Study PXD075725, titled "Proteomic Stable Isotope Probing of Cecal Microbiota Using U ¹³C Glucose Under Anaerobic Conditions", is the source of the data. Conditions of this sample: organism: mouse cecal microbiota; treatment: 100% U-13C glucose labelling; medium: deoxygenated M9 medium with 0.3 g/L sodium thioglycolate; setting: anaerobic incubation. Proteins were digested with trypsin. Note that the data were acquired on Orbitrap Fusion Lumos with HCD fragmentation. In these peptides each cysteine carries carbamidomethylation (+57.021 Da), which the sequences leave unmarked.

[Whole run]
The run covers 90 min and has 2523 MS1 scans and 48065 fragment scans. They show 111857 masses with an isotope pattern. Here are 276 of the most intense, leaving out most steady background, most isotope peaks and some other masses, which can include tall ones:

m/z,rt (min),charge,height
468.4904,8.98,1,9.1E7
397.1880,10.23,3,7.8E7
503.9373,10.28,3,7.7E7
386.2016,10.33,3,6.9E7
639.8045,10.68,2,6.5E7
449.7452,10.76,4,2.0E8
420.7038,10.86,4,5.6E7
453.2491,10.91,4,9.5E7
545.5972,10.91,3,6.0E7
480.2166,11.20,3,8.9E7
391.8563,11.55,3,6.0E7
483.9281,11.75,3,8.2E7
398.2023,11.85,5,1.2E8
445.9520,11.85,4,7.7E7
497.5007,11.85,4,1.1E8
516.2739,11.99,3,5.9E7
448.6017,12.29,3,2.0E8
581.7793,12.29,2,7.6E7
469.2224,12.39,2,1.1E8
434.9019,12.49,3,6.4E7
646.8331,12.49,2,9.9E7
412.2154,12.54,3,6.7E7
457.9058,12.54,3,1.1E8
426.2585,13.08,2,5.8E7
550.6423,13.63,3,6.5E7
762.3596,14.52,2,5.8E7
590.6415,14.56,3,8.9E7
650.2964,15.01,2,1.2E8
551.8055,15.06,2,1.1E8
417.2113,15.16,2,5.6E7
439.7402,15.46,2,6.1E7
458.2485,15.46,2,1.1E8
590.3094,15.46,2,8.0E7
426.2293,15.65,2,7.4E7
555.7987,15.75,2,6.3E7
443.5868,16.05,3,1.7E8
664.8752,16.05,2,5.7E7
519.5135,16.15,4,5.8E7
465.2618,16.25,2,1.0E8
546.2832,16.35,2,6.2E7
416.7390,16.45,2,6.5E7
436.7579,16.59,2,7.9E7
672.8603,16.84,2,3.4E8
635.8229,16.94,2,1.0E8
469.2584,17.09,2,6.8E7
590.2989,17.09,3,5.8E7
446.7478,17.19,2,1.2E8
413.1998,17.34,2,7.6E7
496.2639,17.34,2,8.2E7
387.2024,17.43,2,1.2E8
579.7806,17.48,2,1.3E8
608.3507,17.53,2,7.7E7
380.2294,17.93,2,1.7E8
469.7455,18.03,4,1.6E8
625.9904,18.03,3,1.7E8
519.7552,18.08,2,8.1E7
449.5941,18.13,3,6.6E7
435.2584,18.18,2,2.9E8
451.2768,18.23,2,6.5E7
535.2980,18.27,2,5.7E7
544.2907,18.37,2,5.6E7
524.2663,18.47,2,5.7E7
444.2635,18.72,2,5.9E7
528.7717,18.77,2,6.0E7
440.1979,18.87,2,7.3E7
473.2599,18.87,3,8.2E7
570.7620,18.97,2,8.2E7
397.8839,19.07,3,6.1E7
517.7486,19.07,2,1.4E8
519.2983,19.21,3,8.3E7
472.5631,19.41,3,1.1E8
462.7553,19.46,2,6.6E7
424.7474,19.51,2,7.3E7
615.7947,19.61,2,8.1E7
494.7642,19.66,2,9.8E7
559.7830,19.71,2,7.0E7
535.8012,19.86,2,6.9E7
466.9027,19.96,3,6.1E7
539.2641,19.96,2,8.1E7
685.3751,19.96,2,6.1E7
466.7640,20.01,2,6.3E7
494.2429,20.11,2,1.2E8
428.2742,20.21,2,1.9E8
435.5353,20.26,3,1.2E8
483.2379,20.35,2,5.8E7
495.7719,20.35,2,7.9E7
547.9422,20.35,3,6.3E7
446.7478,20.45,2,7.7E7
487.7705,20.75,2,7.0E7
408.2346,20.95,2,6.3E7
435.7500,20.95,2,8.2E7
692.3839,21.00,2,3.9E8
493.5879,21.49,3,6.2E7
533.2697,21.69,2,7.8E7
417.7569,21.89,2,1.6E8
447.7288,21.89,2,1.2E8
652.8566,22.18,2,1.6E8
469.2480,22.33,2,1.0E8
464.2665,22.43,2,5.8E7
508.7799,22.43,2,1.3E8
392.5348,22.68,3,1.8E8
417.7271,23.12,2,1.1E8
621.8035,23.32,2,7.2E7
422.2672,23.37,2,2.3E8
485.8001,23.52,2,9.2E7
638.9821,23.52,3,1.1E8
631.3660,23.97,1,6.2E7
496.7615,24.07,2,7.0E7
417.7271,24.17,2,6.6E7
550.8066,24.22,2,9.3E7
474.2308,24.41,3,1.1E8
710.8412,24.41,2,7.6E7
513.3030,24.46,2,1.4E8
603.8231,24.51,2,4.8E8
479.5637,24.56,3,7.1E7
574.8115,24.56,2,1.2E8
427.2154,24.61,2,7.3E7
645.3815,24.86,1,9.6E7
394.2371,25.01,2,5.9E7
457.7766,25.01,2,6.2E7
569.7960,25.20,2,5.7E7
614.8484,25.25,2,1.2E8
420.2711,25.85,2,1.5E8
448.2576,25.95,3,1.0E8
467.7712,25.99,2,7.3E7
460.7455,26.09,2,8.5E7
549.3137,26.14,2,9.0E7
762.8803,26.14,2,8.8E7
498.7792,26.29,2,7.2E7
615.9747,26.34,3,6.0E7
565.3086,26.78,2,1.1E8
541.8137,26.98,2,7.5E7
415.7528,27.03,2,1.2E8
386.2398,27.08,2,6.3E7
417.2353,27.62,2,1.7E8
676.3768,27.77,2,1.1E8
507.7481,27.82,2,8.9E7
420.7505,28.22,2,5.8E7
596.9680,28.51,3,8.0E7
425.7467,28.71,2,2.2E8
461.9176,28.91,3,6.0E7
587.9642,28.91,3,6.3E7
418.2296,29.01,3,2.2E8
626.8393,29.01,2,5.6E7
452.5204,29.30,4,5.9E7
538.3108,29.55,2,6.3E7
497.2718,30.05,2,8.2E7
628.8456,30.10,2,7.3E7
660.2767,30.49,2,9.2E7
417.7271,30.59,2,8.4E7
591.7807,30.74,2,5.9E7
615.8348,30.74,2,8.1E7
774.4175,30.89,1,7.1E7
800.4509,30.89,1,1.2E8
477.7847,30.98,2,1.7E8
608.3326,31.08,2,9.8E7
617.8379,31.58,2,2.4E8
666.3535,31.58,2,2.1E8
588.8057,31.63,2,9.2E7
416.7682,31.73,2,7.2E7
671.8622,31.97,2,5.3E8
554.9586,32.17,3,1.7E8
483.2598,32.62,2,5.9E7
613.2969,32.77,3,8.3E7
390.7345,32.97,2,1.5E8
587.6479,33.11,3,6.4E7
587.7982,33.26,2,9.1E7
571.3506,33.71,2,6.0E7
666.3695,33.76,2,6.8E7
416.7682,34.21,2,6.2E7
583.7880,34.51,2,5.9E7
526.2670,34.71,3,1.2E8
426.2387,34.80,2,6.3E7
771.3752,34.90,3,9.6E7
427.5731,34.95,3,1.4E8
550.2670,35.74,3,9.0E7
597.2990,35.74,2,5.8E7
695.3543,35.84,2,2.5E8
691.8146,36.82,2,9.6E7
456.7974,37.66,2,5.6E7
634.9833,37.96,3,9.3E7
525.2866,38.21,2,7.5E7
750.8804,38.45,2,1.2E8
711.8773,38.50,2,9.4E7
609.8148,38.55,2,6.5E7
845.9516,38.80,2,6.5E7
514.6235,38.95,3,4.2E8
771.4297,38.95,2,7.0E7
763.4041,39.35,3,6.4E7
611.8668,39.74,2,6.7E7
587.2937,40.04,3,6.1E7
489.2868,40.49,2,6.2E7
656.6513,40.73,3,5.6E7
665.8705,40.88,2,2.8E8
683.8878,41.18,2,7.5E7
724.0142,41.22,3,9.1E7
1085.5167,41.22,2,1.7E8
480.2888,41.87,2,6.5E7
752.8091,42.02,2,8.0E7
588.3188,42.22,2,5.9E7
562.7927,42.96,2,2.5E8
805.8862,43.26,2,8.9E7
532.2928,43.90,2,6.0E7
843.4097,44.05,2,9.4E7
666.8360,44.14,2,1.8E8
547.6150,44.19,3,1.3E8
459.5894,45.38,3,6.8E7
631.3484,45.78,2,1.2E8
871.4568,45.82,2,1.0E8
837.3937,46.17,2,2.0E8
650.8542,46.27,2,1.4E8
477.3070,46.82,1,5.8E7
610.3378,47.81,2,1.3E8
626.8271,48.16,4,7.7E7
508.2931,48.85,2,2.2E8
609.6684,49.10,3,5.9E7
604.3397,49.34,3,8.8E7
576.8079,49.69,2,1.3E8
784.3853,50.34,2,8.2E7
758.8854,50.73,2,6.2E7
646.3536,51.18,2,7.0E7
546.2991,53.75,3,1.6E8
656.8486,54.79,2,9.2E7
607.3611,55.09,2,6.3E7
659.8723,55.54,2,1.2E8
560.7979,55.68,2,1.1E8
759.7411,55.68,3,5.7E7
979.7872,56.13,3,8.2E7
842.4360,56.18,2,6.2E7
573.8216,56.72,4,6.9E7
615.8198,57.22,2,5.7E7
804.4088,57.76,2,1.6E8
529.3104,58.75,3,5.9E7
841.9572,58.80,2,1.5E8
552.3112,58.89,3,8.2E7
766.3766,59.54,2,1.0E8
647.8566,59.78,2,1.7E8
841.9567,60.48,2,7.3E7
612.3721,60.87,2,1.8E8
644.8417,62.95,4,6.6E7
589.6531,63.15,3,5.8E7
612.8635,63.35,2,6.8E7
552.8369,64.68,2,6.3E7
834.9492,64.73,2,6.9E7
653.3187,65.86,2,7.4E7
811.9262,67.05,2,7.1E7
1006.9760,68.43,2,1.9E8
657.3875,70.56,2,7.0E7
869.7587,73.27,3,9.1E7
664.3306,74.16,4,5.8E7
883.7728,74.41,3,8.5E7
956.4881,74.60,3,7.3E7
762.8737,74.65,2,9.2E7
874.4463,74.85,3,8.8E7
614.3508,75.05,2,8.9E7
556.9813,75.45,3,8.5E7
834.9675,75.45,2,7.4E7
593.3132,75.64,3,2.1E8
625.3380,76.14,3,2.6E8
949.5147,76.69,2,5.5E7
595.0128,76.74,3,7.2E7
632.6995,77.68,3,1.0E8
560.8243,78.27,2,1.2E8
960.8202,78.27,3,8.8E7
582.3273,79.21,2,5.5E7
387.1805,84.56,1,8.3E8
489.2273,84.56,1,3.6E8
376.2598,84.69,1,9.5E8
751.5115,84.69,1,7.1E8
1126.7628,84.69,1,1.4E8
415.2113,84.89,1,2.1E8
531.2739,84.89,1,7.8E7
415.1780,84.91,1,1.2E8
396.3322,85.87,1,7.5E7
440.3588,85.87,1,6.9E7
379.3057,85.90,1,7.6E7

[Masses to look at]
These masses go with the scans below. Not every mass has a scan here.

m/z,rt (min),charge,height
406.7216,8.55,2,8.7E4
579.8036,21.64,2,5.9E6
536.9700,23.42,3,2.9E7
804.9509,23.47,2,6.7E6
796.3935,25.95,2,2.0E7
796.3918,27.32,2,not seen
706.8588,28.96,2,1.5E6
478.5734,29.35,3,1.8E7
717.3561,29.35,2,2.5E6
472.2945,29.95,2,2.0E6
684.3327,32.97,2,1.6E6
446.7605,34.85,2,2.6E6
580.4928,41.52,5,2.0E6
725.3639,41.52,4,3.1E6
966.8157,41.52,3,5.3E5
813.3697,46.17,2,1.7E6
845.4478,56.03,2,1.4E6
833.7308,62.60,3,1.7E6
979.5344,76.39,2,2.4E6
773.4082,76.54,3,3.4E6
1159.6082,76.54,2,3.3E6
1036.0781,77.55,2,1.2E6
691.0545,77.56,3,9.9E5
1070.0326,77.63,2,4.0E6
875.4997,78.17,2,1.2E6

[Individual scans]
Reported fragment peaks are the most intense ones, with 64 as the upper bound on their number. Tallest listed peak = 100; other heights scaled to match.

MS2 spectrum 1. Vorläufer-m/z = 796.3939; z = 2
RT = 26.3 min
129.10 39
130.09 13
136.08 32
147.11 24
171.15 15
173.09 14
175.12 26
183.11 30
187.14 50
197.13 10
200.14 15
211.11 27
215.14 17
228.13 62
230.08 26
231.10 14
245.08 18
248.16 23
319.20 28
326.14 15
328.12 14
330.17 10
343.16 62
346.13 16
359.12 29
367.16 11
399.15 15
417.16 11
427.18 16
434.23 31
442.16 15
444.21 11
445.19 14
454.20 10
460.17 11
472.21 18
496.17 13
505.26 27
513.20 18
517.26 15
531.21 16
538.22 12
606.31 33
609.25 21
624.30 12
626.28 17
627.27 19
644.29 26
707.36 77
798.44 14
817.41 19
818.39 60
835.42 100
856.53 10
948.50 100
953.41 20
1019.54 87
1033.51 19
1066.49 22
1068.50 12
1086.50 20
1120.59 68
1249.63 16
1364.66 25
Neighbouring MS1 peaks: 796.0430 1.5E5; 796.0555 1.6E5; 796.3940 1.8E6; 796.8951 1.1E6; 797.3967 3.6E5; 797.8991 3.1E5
Best hit: LNDETAIQTTADATK
Certainty: 99%
Other possibilities: none
Peak annotations: y8 (835.42); y9 (948.50); y10 (1019.54); y7 (707.36); y11 (1120.59); b3 (343.16); b2 (228.13); y8-NH3 (818.39); y1-H2O (129.10); y6 (606.31); y4 (434.23); int NDE (359.12); y3 (319.20); y5 (505.26); b2-NH3 (211.11); int ND (230.08); b6 (644.29); y13 (1364.66); y1 (147.11); y2 (248.16); y8-H2O (817.41); b6-NH3 (627.27); int DE (245.08); b4 (472.21); b6-H2O (626.28); y12 (1249.63); int DET (346.13); b3-NH3 (326.14); a2 (200.14); int ET (231.10); int DET-H2O (328.12); int TA (173.09); y1-NH3 (130.09); int NDET (460.17); int DETA (417.16); a4 (444.21); b4-H2O (454.20)

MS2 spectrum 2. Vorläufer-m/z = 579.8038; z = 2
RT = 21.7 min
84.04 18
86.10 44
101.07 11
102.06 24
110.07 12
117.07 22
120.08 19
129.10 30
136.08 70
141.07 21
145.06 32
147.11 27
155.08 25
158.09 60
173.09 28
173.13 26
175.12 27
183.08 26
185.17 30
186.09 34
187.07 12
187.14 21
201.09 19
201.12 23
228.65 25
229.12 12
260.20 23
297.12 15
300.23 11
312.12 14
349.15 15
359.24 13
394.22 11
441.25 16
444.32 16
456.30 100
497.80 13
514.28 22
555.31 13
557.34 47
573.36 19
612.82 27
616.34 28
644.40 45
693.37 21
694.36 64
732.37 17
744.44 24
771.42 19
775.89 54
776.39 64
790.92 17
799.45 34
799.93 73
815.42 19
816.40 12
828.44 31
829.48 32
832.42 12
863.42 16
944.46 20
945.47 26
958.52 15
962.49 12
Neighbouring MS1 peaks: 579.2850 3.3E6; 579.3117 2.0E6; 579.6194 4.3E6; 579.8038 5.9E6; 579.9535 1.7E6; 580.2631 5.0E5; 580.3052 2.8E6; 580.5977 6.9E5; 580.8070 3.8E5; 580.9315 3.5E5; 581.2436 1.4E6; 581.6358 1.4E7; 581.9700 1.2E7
Best hit: EAEGQAEAILK
Certainty: 99%
Other possibilities: none
Peak annotations: y6 (644.40); imm(L/I) (86.10); y8 (829.48); y1-H2O (129.10); a2 (173.09); y1 (147.11); b2-H2O (183.08); a1 (102.06); y2 (260.20); y5 (573.36); b2 (201.09); imm(E-H2O) (84.04); y4 (444.32); y9 (958.52); b3-H2O (312.12); imm(Q) (101.07)

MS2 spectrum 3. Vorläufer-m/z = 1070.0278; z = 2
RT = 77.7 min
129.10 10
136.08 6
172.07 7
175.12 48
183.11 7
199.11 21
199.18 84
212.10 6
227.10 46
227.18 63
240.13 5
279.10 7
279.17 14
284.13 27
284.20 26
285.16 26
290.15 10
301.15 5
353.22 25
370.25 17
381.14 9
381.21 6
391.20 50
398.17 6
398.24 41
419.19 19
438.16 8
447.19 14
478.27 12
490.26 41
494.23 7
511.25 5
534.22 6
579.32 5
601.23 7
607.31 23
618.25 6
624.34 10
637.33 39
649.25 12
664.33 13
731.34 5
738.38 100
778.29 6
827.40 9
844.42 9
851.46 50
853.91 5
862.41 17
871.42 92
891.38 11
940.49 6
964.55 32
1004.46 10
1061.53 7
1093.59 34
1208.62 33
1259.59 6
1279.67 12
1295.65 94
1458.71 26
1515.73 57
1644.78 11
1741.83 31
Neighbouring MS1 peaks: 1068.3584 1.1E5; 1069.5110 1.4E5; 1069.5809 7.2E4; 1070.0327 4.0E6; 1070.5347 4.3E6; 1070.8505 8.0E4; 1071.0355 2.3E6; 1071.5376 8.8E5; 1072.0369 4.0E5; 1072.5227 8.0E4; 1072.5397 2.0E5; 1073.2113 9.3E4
Best hit: LLGNPEGYSDELITFVTDR
Certainty: 90%
Other possibilities: none
Peak annotations: y6 (738.38); y11 (1295.65); y15^2+ (871.42); a2 (199.18); b2 (227.18); y13 (1515.73); y7 (851.46); y3 (391.20); y1 (175.12); int PE (227.10); b4 (398.24); y4 (490.26); y5 (637.33); y9 (1093.59); y10 (1208.62); y8 (964.55); y15 (1741.83); int PEG (284.13); y12 (1458.71); b3 (284.20); int LGN (285.16); b6-NH3 (607.31); int PE-CO (199.11); y15-H2O^2+ (862.41); a4 (370.25); int PEGY (447.19); b7-NH3 (664.33); b5-NH3 (478.27); int PEGYSD (649.25); y14 (1644.78); y2 (290.15); b6 (624.34); b8-NH3 (827.40); b8 (844.42); precursor-NH3^2+ (1061.53); int GN (172.07); imm(Y) (136.08); int GNPE (398.17); int PEGYS (534.22); int NP (212.10); b4-NH3 (381.21)

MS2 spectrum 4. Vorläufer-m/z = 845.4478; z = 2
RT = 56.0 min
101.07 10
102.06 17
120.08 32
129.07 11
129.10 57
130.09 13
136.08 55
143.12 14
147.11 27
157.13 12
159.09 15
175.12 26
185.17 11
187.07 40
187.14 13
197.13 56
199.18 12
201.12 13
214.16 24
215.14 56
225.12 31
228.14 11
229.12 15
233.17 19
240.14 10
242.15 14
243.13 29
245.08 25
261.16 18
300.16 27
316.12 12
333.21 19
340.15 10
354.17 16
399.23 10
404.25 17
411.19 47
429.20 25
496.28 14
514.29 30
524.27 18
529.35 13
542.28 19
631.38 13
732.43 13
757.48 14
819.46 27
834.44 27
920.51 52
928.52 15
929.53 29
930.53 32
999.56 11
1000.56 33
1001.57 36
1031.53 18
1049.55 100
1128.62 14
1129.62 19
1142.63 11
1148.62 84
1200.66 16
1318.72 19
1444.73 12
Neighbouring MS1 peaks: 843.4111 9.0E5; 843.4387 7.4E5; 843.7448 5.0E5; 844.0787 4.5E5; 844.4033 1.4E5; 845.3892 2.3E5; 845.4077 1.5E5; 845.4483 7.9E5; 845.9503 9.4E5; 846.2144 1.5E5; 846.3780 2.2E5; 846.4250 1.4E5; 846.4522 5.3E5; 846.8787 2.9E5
Best hit: ELEGLVETSTNLASVK
Certainty: 99%
Other possibilities: none
Peak annotations: y10 (1049.55); y11 (1148.62); y1-H2O (129.10); a2 (215.14); y9 (920.51); b4-H2O (411.19); int EG (187.07); b2-H2O (225.12); a5 (514.29); b2 (243.13); y1 (147.11); int LEG (300.16); y8 (819.46); b4 (429.20); b5 (542.28); y13 (1318.72); y3 (333.21); b5-H2O (524.27); y4 (404.25); a1 (102.06); b3-H2O (354.17); int VE (229.12); int VE-CO (201.12); y6 (631.38); y1-NH3 (130.09); y7 (732.43); b14 (1444.73); int NL (228.14); int EGLV (399.23)

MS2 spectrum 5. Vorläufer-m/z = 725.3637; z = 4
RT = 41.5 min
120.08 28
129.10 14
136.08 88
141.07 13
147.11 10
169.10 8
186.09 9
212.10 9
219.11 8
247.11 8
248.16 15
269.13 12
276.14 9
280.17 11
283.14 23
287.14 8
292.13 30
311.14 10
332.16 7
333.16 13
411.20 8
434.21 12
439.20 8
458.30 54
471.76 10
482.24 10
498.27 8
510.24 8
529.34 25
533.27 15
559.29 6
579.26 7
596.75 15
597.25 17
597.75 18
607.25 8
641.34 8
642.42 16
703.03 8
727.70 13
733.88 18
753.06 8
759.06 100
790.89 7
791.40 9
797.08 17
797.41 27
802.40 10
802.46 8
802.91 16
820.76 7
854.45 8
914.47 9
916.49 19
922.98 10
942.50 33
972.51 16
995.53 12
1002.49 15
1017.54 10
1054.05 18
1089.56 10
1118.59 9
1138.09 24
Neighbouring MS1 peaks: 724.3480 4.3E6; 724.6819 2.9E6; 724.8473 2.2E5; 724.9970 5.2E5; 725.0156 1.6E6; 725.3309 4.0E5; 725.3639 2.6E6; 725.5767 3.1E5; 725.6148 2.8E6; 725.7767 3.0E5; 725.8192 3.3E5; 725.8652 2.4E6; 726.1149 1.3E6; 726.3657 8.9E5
Best hit: GAYFANPAYVQIHPTCIPVHGDKQSK
Certainty: 90%
Other possibilities: none
Peak annotations: y20^3+ (759.06); imm(Y) (136.08); b3 (292.13); imm(F) (120.08); y21^3+ M+1 (797.41); y20^2+ (1138.09); int YF-CO (283.14); y18^2+ (1054.05); y13^2+ (733.88); y21^3+ (797.08); y17^2+ (972.51); y14^2+ M+1 (802.91); y1-H2O (129.10); int FAN (333.16); y9 (995.53); y19^2+ (1089.56); int YF (311.14); a5 (482.24); y16^2+ (922.98); y14^2+ (802.40); y1 (147.11); y16-NH3^2+ (914.47); int AN (186.09); int NP (212.10); y18^3+ (703.03); int PA (169.10); b5 (510.24); a4 (411.20); b6-NH3 (607.25); int FA (219.11); y9^2+ (498.27); b4 (439.20); y22^3+ (820.76); int PAY (332.16); int PAYVQ (559.29)
Probably mixed in: GTQFVSNASCTTNCLAPITK, charge 3, m/z 724.01; its peaks: y2 (248.16); b3 (287.14); b4 (434.21); y4 (458.30); y5 (529.34); b5 (533.27); y6 (642.42); y7 (802.46); y8 (916.49); y9 (1017.54); y10 (1118.59)

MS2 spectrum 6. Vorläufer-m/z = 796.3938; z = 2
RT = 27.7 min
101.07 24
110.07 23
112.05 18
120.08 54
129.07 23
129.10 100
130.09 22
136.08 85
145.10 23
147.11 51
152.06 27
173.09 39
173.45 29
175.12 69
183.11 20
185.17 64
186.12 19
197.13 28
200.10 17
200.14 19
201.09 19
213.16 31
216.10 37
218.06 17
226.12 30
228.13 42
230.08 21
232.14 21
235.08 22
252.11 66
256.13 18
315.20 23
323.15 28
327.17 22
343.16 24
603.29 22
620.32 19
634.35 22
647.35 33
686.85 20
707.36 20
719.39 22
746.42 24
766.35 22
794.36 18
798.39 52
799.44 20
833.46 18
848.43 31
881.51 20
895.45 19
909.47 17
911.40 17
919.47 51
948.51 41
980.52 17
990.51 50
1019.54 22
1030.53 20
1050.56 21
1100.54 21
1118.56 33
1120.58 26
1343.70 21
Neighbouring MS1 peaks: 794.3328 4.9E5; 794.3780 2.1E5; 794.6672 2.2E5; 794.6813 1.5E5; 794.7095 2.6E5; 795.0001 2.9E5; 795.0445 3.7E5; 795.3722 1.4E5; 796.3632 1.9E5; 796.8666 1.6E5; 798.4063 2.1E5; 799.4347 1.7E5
Same precursor as scan 1. The peaks in common include scan 1's b2, b3, y1, y7, y9, y10 and y11.
Best hit: LNDETAIQTTADATK
Certainty: 90%
Other possibilities: none
Peak annotations: y1-H2O (129.10); y1 (147.11); b2 (228.13); y9 (948.51); y11 (1120.58); b3 (343.16); imm(Q) (101.07); y1-NH3 (130.09); y10 (1019.54); y7 (707.36); a2 (200.14)

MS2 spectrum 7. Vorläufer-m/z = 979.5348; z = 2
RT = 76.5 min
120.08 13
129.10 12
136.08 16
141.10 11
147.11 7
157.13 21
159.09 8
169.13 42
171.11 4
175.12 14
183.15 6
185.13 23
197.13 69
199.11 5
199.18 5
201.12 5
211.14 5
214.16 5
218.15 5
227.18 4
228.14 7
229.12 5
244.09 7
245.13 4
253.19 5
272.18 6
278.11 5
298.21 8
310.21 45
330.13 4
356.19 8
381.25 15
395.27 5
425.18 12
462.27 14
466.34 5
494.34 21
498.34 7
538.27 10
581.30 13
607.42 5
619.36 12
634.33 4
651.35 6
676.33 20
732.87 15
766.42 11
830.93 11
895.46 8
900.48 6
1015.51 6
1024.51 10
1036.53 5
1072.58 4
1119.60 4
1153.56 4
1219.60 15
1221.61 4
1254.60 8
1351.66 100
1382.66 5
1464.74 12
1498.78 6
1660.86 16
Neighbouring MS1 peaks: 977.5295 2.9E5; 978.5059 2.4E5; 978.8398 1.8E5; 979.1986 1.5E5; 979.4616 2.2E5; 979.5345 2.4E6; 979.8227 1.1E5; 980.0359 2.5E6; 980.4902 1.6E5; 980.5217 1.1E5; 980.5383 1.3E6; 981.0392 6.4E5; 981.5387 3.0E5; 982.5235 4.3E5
Best hit: ALIPVLPSE[Methyl]EEFPYAIR
Certainty: 65%
Other possibilities: none
Peak annotations: y11 (1351.66); int PV (197.13); int IPV (310.21); int PV-CO (169.13); b2 (185.13); b5 (494.34); a2 (157.13); y11^2+ (676.33); y14 (1660.86); imm(Y) (136.08); y12^2+ (732.87); y1 (175.12); imm(F) (120.08); y5 (619.36); y12 (1464.74); y14^2+ (830.93); y6 (766.42); y8 (1024.51); b3 (298.21); y7 (895.46); y10 (1254.60); int IP-CO (183.15); int IP (211.14); b4 (395.27); b6 (607.42); a5 (466.34); int LI-CO (199.18); int FP (245.13); int LI (227.18)

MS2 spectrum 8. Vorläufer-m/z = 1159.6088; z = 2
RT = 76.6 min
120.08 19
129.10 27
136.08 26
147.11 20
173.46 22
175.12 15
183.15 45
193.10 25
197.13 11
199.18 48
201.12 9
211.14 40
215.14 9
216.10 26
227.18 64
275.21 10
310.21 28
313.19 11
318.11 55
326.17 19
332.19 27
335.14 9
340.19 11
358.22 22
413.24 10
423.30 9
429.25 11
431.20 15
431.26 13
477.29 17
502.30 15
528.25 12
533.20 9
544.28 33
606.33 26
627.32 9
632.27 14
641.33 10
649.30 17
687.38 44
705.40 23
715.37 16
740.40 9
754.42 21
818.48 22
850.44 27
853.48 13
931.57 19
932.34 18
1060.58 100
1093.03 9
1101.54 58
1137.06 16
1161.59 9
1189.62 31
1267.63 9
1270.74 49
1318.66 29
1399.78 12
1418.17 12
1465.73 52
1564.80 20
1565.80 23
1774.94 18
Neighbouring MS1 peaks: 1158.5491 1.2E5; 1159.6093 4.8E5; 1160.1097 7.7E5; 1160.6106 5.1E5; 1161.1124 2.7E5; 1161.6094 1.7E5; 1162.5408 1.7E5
Best hit: LLMADPIVFEEPLYGQAVNAK
Certainty: 99%
Other possibilities: none
Peak annotations: y10 (1060.58); b2 (227.18); int MAD (318.11); y13 (1465.73); a2 (199.18); int PI-CO (183.15); y7 (687.38); int PI (211.14); b5 (544.28); y11 (1189.62); y12 (1318.66); int PIV (310.21); y3 (332.19); y8 (850.44); y1-H2O (129.10); imm(Y) (136.08); y14 M+1 (1565.80); b3 (358.22); b7 (754.42); y14 (1564.80); y1 (147.11); int DPI (326.17); imm(F) (120.08); y16 (1774.94); int PIVFEE (715.37); int LMAD (431.20); y5 (502.30); y4 (431.26); b8 (853.48); int EPL (340.19); b4 (429.25); b6 (641.33); y2-NH3 (201.12)

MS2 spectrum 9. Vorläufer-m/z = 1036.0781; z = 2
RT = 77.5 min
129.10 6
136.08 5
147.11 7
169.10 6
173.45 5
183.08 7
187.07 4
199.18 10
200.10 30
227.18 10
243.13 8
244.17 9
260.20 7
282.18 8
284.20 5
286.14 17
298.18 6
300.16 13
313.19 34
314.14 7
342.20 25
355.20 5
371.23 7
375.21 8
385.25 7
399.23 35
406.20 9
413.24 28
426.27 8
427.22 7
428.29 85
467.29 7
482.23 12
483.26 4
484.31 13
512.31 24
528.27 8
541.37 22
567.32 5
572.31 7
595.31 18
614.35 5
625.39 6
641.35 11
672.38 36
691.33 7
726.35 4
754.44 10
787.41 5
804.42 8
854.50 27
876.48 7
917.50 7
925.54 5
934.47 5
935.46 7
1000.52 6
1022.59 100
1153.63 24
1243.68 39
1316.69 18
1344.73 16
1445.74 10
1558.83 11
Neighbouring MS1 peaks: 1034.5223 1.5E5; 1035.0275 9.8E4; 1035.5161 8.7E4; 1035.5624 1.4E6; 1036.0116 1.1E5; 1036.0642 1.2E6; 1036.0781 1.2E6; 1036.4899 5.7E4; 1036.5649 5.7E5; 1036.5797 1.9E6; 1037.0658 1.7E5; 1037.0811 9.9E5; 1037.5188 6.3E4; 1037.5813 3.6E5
Best hit: AQLLSTLTPVIFDPTVMPK
Certainty: 99%
Other possibilities: none
Peak annotations: y11 (1243.68); y6 (672.38); b3 (313.19); b2 (200.10); int TLTP (413.24); y12 (1344.73); y2 (244.17); y3 (375.21); b4 (426.27); int PVIFD (572.31); b2-NH3 (183.08); int DPT (314.14); y1 (147.11); int TPV (298.18); y1-H2O (129.10); b9 (925.54); y7 (787.41); y8 (934.47); b6 (614.35)

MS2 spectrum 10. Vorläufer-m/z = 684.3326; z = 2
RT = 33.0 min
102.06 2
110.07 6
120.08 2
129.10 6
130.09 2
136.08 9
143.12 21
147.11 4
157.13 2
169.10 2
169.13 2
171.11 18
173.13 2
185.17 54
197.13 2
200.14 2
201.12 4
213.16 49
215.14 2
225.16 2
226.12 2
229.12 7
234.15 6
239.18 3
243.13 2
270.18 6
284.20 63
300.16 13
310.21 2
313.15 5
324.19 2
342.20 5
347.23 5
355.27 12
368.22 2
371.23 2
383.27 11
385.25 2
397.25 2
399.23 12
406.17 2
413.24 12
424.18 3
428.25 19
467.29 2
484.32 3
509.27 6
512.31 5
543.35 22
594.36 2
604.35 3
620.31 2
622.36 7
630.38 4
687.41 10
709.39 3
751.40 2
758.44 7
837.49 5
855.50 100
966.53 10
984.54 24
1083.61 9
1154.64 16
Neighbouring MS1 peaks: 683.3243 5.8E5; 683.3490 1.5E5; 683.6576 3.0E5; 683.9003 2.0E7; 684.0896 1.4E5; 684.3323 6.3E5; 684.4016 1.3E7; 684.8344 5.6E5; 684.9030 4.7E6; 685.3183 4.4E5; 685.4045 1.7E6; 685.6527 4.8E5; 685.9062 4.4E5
Best hit: QGLNYETQWTK
Certainty: 60%
Other possibilities: none
Peak annotations: imm(Y) (136.08); y1-H2O (129.10); y1 (147.11); y1-NH3 (130.09); y10^2+ (620.31); imm(E) (102.06)

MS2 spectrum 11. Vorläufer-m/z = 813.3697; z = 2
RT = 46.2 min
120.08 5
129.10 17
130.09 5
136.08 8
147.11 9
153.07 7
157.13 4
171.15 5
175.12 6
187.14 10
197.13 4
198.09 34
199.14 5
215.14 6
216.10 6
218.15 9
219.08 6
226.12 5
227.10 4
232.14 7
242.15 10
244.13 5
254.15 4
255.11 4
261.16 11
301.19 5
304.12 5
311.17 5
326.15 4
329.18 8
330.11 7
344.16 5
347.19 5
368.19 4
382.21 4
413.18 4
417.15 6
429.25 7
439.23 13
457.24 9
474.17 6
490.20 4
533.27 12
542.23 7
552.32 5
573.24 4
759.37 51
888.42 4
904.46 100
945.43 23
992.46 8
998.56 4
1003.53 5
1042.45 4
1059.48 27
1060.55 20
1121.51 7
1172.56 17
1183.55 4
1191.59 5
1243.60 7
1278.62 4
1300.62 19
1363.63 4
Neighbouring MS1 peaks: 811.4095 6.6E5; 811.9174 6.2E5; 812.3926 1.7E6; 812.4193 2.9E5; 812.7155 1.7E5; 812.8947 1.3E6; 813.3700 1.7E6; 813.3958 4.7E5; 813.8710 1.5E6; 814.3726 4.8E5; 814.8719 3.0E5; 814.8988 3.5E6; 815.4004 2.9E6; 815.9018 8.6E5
Best hit: MSESMGVPTTMIEGR
Certainty: 99%
Other possibilities: none
Peak annotations: y8 (904.46); y10 (1060.55); y4-NH3 (457.24); y2 (232.14); b3-H2O (330.11); b4-H2O (417.15); y1 (175.12); b2 (219.08); y11 (1191.59); y9 (1003.53); int SES (304.12); y3-NH3 (344.16); y12 (1278.62); int GVP (254.15)

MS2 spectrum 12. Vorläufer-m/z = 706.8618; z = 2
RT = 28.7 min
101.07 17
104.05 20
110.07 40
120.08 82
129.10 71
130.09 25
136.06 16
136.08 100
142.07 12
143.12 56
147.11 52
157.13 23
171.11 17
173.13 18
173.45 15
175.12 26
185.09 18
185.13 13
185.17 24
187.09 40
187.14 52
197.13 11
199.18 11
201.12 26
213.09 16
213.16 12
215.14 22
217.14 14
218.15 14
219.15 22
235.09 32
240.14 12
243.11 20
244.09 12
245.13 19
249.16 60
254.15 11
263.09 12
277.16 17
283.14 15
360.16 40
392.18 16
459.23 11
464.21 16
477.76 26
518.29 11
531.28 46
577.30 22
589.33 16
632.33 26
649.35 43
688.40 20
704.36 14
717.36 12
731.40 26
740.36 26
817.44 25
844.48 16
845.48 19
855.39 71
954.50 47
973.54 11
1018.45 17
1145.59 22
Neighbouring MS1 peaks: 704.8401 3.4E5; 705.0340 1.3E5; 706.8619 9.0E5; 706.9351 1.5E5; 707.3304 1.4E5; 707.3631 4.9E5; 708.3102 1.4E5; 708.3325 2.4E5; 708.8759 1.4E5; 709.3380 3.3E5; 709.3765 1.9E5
Best hit: DPFVHEVAGNSLK
Certainty: 99%
Other possibilities: none
Peak annotations: imm(F) (120.08); y1-H2O (129.10); y1 (147.11); y9 (954.50); y12^2+ (649.35); b3 (360.16); imm(H) (110.07); y9^2+ (477.76); y8 (817.44); y1-NH3 (130.09); y7 (688.40); int AGN (243.11); a2 (185.09); y6 (589.33); b2 (213.09); b4 (459.23); y5 (518.29)

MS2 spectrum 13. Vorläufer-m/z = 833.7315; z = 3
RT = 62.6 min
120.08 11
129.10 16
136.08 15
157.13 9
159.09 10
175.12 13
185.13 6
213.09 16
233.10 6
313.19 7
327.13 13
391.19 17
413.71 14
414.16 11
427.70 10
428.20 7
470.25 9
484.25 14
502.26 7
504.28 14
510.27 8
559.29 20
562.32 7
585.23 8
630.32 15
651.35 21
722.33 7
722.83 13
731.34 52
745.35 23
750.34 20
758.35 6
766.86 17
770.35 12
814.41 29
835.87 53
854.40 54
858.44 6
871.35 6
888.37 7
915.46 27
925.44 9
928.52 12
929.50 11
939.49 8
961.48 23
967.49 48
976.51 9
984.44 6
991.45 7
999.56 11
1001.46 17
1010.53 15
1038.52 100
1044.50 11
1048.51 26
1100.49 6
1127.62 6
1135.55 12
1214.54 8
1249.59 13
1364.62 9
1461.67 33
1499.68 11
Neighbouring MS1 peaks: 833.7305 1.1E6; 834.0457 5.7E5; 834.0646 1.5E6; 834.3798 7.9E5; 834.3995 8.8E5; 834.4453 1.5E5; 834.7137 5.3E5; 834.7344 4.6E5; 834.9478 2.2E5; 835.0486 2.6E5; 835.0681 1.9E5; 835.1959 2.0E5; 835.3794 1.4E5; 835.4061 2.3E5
Best hit: AGEDREPVIAPDNSSFYFLSER
Certainty: 99%
Other possibilities: none
Peak annotations: b10 (1038.52); b8 (854.40); y12^2+ (731.34); b9 (967.49); y12 (1461.67); y6 (814.41); y8 (1048.51); y7 (961.48); y5 (651.35); b11-H2O^2+ (559.29); y3 (391.19); y13^2+ (766.86); int PD (213.09); a10 (1010.53); imm(Y) (136.08); y4 (504.28); b9^2+ (484.25); y12-NH3^2+ (722.83); int PDN (327.13); y10 (1249.59); y1 (175.12); y9 (1135.55); imm(F) (120.08); int PDNS (414.16); b8^2+ (427.70); int IA-CO (157.13); a9 (939.49); y12-H2O^2+ (722.33); int IA (185.13); y13-NH3^2+ (758.35)
Probably mixed in: TMVCPANNIPDGWEGLDAGPETR, charge 3, m/z 834.05; its peaks: b2 (233.10); y4 (502.26); y6 (630.32); y7 (745.35); y8 (858.44); b8 (888.37); y9 (915.46); b9 (1001.46); y10 (1044.50); y14 (1499.68)

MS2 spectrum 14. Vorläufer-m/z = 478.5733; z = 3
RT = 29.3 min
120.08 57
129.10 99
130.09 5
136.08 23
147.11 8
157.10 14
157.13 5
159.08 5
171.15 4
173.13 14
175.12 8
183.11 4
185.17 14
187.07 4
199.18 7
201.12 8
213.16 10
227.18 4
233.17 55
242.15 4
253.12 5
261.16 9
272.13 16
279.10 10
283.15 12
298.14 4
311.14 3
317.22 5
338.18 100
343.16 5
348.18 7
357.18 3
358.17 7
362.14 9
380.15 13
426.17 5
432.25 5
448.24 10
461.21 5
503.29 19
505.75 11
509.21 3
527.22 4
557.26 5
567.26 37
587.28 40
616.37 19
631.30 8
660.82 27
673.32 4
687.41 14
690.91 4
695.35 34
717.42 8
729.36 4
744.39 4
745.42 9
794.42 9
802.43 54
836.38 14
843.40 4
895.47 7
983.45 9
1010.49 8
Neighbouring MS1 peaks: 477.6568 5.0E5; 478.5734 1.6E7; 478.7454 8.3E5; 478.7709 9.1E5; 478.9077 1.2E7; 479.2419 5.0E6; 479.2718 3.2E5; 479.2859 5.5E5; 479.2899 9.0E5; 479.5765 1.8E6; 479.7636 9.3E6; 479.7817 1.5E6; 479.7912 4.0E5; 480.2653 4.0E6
Best hit: LFYDTVKGGDYR
Certainty: 99%
Other possibilities: none
Peak annotations: y2 (338.18); imm(F) (120.08); a2 (233.17); y10^2+ (587.28); y5 (567.26); y6 (695.35); y11^2+ (660.82); imm(Y) (136.08); int TV-CO (173.13); int YDT (380.15); int FY-CO (283.15); y9^2+ (505.75); y8^2+ (448.24); int YD (279.10); int YDT-H2O (362.14); y7 (794.42); b2 (261.16); y1 (175.12); y9 (1010.49); int TV (201.12); y6^2+ (348.18); y8 (895.47); int KGGD (358.17); int FYD (426.17); int FYDT (527.22); int TV-H2O (183.11); int FY (311.14)

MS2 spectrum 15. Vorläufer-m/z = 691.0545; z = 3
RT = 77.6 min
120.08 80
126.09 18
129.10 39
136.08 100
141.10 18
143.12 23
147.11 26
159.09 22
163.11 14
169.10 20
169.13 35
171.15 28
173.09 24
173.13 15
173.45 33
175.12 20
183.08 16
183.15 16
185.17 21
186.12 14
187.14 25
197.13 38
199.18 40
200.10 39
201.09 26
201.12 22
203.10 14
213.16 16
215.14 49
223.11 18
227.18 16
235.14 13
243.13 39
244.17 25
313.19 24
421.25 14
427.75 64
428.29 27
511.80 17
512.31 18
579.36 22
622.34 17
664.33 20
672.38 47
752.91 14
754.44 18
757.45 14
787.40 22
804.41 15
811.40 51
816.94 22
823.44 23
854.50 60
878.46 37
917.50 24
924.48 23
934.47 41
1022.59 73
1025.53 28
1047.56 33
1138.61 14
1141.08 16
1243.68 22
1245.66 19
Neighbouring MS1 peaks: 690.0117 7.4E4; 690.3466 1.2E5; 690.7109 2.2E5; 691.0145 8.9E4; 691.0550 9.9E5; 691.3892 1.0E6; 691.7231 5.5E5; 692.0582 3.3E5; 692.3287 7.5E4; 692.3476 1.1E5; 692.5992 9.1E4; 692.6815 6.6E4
The same neutral mass as scan 9, at another charge and at about the same time. Shared peaks include that scan's b2, b3, y1, y2, y6, y7, y8 and y11.
Best hit: AQLLSTLTPVIFDPTVMPK
Certainty: 99%
Other possibilities: none
Peak annotations: imm(F) (120.08); y6 (672.38); y8 (934.47); b2 (200.10); y1-H2O (129.10); y9 (1047.56); y1 (147.11); y2 (244.17); b3 (313.19); y15^2+ (823.44); y7 (787.40); y11 (1243.68); y11^2+ (622.34); b2-NH3 (183.08)

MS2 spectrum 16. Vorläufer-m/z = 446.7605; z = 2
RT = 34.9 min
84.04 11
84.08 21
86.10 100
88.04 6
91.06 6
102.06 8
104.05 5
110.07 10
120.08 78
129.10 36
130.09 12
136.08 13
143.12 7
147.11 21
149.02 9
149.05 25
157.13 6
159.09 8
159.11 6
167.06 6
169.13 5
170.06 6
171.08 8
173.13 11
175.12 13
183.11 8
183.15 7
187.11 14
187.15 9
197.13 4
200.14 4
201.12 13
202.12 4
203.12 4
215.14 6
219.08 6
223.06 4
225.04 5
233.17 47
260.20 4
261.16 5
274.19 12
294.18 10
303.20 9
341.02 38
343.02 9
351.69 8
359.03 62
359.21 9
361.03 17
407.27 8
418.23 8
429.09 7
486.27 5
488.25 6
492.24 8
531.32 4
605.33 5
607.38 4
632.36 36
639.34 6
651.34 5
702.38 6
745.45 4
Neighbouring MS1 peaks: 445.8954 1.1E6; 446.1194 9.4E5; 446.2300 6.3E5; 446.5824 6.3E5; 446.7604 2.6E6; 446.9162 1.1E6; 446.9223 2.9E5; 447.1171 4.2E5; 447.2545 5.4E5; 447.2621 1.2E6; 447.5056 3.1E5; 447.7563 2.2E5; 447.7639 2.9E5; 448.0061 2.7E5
Best hit: FITIDGVK
Certainty: 95%
Other possibilities: none
Peak annotations: imm(L/I) (86.10); imm(F) (120.08); a2 (233.17); y1-H2O (129.10); y6 (632.36); imm(K-NH3) (84.08); y1 (147.11); y1-NH3 (130.09); y3 (303.20); y4 (418.23); imm(D) (88.04); b2 (261.16); y5 (531.32); y7 (745.45)

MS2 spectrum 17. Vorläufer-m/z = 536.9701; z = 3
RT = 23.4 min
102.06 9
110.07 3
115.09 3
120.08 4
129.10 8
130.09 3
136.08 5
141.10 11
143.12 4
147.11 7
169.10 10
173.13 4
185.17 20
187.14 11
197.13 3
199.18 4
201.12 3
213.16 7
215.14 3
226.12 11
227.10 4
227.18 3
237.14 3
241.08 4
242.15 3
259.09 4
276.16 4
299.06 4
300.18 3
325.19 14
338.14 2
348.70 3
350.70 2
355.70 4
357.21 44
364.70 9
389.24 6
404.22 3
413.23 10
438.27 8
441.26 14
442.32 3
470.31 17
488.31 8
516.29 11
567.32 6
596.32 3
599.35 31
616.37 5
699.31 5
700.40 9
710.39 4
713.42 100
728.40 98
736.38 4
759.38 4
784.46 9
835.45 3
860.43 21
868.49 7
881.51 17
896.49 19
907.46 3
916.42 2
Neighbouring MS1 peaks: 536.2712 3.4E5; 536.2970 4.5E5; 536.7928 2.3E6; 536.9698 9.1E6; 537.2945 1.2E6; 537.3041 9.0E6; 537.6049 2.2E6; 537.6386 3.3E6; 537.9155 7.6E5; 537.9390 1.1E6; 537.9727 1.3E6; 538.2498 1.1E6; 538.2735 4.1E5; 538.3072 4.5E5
Best hit: TRVIEEPAPQVIEK
Certainty: 99%
Other possibilities: none
Peak annotations: y6 (713.42); b6 (728.40); y6^2+ (357.21); b5 (599.35); int VI-CO (185.17); b8 (896.49); y8 (881.51); b4 (470.31); y8^2+ (441.26); int PQV (325.19); int PA-CO (141.10); int PQ (226.12); int PA (169.10); b7^2+ (413.23); a6 (700.40); b6^2+ (364.70); y7 (784.46); imm(E) (102.06); y4 (488.31); int PQVI (438.27); y1-H2O (129.10); y1 (147.11); int VI (213.16); a8 (868.49); int PQVIE (567.32); y3 (389.24); y5 (616.37); int EE-H2O (241.08); b6-H2O (710.39); y2 (276.16); b6-H2O^2+ (355.70); int EE (259.09); int EP (227.10); y1-NH3 (130.09); b5^2+ (300.18); b7-H2O^2+ (404.22); y6-NH3^2+ (348.70); a4 (442.32)

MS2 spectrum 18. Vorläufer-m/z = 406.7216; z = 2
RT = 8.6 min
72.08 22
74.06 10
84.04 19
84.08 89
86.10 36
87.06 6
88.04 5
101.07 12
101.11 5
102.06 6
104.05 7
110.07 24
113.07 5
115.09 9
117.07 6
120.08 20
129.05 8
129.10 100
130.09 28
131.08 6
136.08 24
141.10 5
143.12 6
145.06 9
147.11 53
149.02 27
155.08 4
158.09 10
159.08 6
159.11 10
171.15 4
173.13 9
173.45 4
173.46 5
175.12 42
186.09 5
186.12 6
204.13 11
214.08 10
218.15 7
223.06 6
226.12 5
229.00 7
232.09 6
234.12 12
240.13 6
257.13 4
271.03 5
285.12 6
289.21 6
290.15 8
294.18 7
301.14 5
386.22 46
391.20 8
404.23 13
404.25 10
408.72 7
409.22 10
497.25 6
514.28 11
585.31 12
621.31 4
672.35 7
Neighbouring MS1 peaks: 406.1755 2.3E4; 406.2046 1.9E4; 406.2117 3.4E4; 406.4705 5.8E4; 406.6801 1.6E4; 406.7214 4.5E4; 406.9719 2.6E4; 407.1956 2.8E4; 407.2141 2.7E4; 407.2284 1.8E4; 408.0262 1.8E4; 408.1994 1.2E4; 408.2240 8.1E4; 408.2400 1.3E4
Best hit: unidentified

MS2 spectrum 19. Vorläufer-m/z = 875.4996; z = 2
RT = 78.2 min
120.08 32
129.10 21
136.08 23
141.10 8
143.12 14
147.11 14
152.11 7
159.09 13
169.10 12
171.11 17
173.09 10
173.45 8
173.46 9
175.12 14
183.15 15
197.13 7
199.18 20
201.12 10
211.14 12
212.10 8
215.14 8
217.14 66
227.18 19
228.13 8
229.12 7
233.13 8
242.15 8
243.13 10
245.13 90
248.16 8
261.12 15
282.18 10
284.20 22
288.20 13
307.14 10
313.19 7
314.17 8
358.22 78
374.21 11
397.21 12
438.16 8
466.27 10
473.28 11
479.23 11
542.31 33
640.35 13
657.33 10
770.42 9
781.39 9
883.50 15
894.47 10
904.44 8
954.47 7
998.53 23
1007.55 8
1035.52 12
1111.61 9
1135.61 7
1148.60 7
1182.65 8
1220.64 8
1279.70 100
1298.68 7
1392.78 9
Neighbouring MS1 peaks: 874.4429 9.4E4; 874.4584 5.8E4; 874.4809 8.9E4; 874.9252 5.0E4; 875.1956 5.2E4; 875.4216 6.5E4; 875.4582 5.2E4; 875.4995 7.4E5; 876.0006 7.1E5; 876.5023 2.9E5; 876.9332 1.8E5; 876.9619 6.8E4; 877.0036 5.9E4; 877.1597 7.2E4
Best hit: no confident match

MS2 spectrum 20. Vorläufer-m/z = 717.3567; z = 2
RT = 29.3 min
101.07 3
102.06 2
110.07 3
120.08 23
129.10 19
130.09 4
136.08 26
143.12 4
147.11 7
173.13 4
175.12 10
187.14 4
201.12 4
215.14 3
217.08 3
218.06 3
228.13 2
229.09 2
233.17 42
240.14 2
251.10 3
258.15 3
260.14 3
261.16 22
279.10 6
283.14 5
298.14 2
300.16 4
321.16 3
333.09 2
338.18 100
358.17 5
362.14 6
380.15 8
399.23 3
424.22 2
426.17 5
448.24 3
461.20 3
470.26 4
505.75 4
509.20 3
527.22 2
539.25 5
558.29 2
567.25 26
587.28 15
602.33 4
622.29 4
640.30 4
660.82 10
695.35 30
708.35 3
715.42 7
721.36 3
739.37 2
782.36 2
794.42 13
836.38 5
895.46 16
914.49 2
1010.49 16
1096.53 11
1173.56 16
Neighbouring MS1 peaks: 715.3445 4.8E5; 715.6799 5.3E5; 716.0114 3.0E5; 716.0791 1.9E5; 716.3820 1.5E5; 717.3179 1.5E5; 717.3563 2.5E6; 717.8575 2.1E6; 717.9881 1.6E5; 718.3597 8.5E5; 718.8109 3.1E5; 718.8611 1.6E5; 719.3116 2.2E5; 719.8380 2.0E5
Same neutral mass as scan 14, at another charge and at about the same time. Recurring here: scan 14's y6, y7, y8, y8^2+, y9, y9^2+, y10^2+ and y11^2+.
Best hit: LFYDTVKGGDYR
Certainty: 99%
Other possibilities: none
Peak annotations: y2 (338.18); a2 (233.17); y6 (695.35); y5 (567.25); imm(Y) (136.08); imm(F) (120.08); b2 (261.16); y8 (895.46); y10 (1173.56); y9 (1010.49); y10^2+ (587.28); y7 (794.42); b10 (1096.53); y1 (175.12); y11^2+ (660.82); int YDT (380.15); int YDT-H2O (362.14); int YD (279.10); int FYD (426.17); int KGGD (358.17); b4 (539.25); int TV-CO (173.13); y9^2+ (505.75); int TV (201.12); b5-H2O (622.29); b5 (640.30); y8^2+ (448.24); y2-NH3 (321.16); int DT (217.08); b6-H2O (721.36); precursor-H2O^2+ (708.35); int YD-CO (251.10); int FYDT (527.22); b3 (424.22); b6 (739.37)

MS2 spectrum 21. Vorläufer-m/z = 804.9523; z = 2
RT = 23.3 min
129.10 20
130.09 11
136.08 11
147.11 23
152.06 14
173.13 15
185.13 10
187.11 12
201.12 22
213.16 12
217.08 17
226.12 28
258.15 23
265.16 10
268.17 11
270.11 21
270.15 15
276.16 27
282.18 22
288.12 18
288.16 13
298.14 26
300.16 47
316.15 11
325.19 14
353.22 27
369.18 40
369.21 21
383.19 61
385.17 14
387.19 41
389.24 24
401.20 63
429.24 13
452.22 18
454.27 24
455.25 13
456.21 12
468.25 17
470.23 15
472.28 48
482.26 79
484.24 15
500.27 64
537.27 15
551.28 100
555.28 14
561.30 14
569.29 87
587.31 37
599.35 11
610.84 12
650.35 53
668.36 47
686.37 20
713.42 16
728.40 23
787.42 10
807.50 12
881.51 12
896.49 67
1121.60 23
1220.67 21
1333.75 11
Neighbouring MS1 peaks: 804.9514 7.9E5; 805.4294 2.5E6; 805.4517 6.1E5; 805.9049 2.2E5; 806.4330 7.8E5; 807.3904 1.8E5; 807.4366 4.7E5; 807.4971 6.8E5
The same neutral mass as scan 17, in a different charge state and at about the same time. Recurring here: that scan's b5, b6, b8, y1, y2, y3, y6 and y8.
Best hit: TRVIEEPAPQVIEK
Certainty: 98%
Other possibilities: none
Peak annotations: b8 (896.49); y2 (276.16); y3 (389.24); b10 (1121.60); y2-H2O (258.15); b6 (728.40); y1 (147.11); b11 (1220.67); y1-H2O (129.10); y6 (713.42); b10^2+ (561.30); b11^2+ (610.84); y8 (881.51); b5 (599.35); b12 (1333.75); y1-NH3 (130.09)

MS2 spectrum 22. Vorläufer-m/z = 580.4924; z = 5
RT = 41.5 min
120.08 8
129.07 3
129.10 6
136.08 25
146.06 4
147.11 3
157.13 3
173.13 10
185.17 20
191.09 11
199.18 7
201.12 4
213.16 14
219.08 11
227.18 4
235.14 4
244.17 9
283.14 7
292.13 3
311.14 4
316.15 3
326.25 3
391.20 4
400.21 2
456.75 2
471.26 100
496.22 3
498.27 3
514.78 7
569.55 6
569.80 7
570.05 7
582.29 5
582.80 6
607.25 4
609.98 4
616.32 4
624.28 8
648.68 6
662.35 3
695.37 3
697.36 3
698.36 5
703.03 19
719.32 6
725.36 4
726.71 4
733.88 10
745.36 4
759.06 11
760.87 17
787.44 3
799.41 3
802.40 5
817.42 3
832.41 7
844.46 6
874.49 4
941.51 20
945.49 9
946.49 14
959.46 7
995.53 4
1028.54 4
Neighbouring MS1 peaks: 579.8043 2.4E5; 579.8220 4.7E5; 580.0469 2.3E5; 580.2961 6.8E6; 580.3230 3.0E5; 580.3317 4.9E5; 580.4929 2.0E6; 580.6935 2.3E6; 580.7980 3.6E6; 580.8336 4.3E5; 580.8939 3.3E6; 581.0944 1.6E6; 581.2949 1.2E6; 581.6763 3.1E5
Same neutral mass as scan 5, in a different charge state and at about the same time. Recurring here: scan 5's b3, y1, y9, y9^2+, y13^2+, y14^2+, y18^3+ and y20^3+.
Best hit: GAYFANPAYVQIHPTCIPVHGDKQSK
Certainty: 90%
Other possibilities: none
Peak annotations: imm(Y) (136.08); y18^3+ (703.03); y20^3+ (759.06); y13^2+ (733.88); imm(F) (120.08); b6 (624.28); y1-H2O (129.10); y17^3+ (648.68); y14^2+ (802.40); y7-H2O^2+ (391.20); y13-NH3^2+ (725.36); b6-NH3 (607.25); y9 (995.53); y19^3+ (726.71); int YFAN (496.22); b3 (292.13); y1 (147.11); y7 (799.41); b2 (129.07); y9^2+ (498.27); y6 (662.35); y7^2+ (400.21)
Probably mixed in: MSPGDAMLLPK, charge 2, m/z 580.30; its peaks: b2 (219.08); y2 (244.17); y7 (787.44); y8 (844.46); y9 (941.51); y10 (1028.54)

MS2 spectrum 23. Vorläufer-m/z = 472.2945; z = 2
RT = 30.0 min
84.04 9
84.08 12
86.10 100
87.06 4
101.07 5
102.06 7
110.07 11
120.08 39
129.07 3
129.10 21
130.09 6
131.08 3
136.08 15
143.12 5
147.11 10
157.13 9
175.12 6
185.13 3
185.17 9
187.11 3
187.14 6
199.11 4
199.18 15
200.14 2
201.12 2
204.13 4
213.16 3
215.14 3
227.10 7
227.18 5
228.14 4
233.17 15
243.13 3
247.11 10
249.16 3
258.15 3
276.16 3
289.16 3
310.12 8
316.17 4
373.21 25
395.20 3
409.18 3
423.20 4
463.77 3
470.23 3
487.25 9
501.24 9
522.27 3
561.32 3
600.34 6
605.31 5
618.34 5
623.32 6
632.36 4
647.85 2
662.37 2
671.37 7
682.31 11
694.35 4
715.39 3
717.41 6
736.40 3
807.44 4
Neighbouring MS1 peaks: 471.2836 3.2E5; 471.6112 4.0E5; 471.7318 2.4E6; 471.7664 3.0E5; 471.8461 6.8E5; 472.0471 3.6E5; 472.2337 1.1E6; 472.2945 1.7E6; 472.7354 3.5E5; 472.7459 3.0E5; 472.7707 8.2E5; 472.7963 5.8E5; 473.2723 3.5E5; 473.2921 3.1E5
Best hit: LIVAITDAK
Certainty: 50%
Other possibilities: none
Peak annotations: imm(L/I) (86.10); y1-H2O (129.10); a2 (199.18); imm(K-NH3) (84.08); y1 (147.11); y6-H2O (600.34); y1-NH3 (130.09); y7 (717.41); b2 (227.18); y6 (618.34); y2-H2O (200.14); y2-NH3 (201.12)

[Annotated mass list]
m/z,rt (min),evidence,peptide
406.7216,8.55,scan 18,unlabelled
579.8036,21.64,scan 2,EAEGQAEAILK
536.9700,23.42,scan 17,TRVIEEPAPQVIEK
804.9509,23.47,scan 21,TRVIEEPAPQVIEK
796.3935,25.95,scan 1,LNDETAIQTTADATK
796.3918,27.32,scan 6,LNDETAIQTTADATK
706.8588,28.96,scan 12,DPFVHEVAGNSLK
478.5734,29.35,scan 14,LFYDTVKGGDYR
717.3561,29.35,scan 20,LFYDTVKGGDYR
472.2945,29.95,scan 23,LIVAITDAK (uncertain)
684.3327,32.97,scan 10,QGLNYETQWTK (uncertain)
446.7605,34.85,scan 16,FITIDGVK
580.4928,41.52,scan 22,GAYFANPAYVQIHPTCIPVHGDKQSK
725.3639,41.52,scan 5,GAYFANPAYVQIHPTCIPVHGDKQSK
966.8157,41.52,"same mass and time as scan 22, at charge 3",GAYFANPAYVQIHPTCIPVHGDKQSK
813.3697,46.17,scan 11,MSESMGVPTTMIEGR
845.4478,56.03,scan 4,ELEGLVETSTNLASVK
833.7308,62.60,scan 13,AGEDREPVIAPDNSSFYFLSER
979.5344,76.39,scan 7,ALIPVLPSE[Methyl]EEFPYAIR (uncertain)
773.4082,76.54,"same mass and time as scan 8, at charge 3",LLMADPIVFEEPLYGQAVNAK
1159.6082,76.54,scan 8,LLMADPIVFEEPLYGQAVNAK
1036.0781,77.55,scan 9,AQLLSTLTPVIFDPTVMPK
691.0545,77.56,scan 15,AQLLSTLTPVIFDPTVMPK
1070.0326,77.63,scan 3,LLGNPEGYSDELITFVTDR
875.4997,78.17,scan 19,unlabelled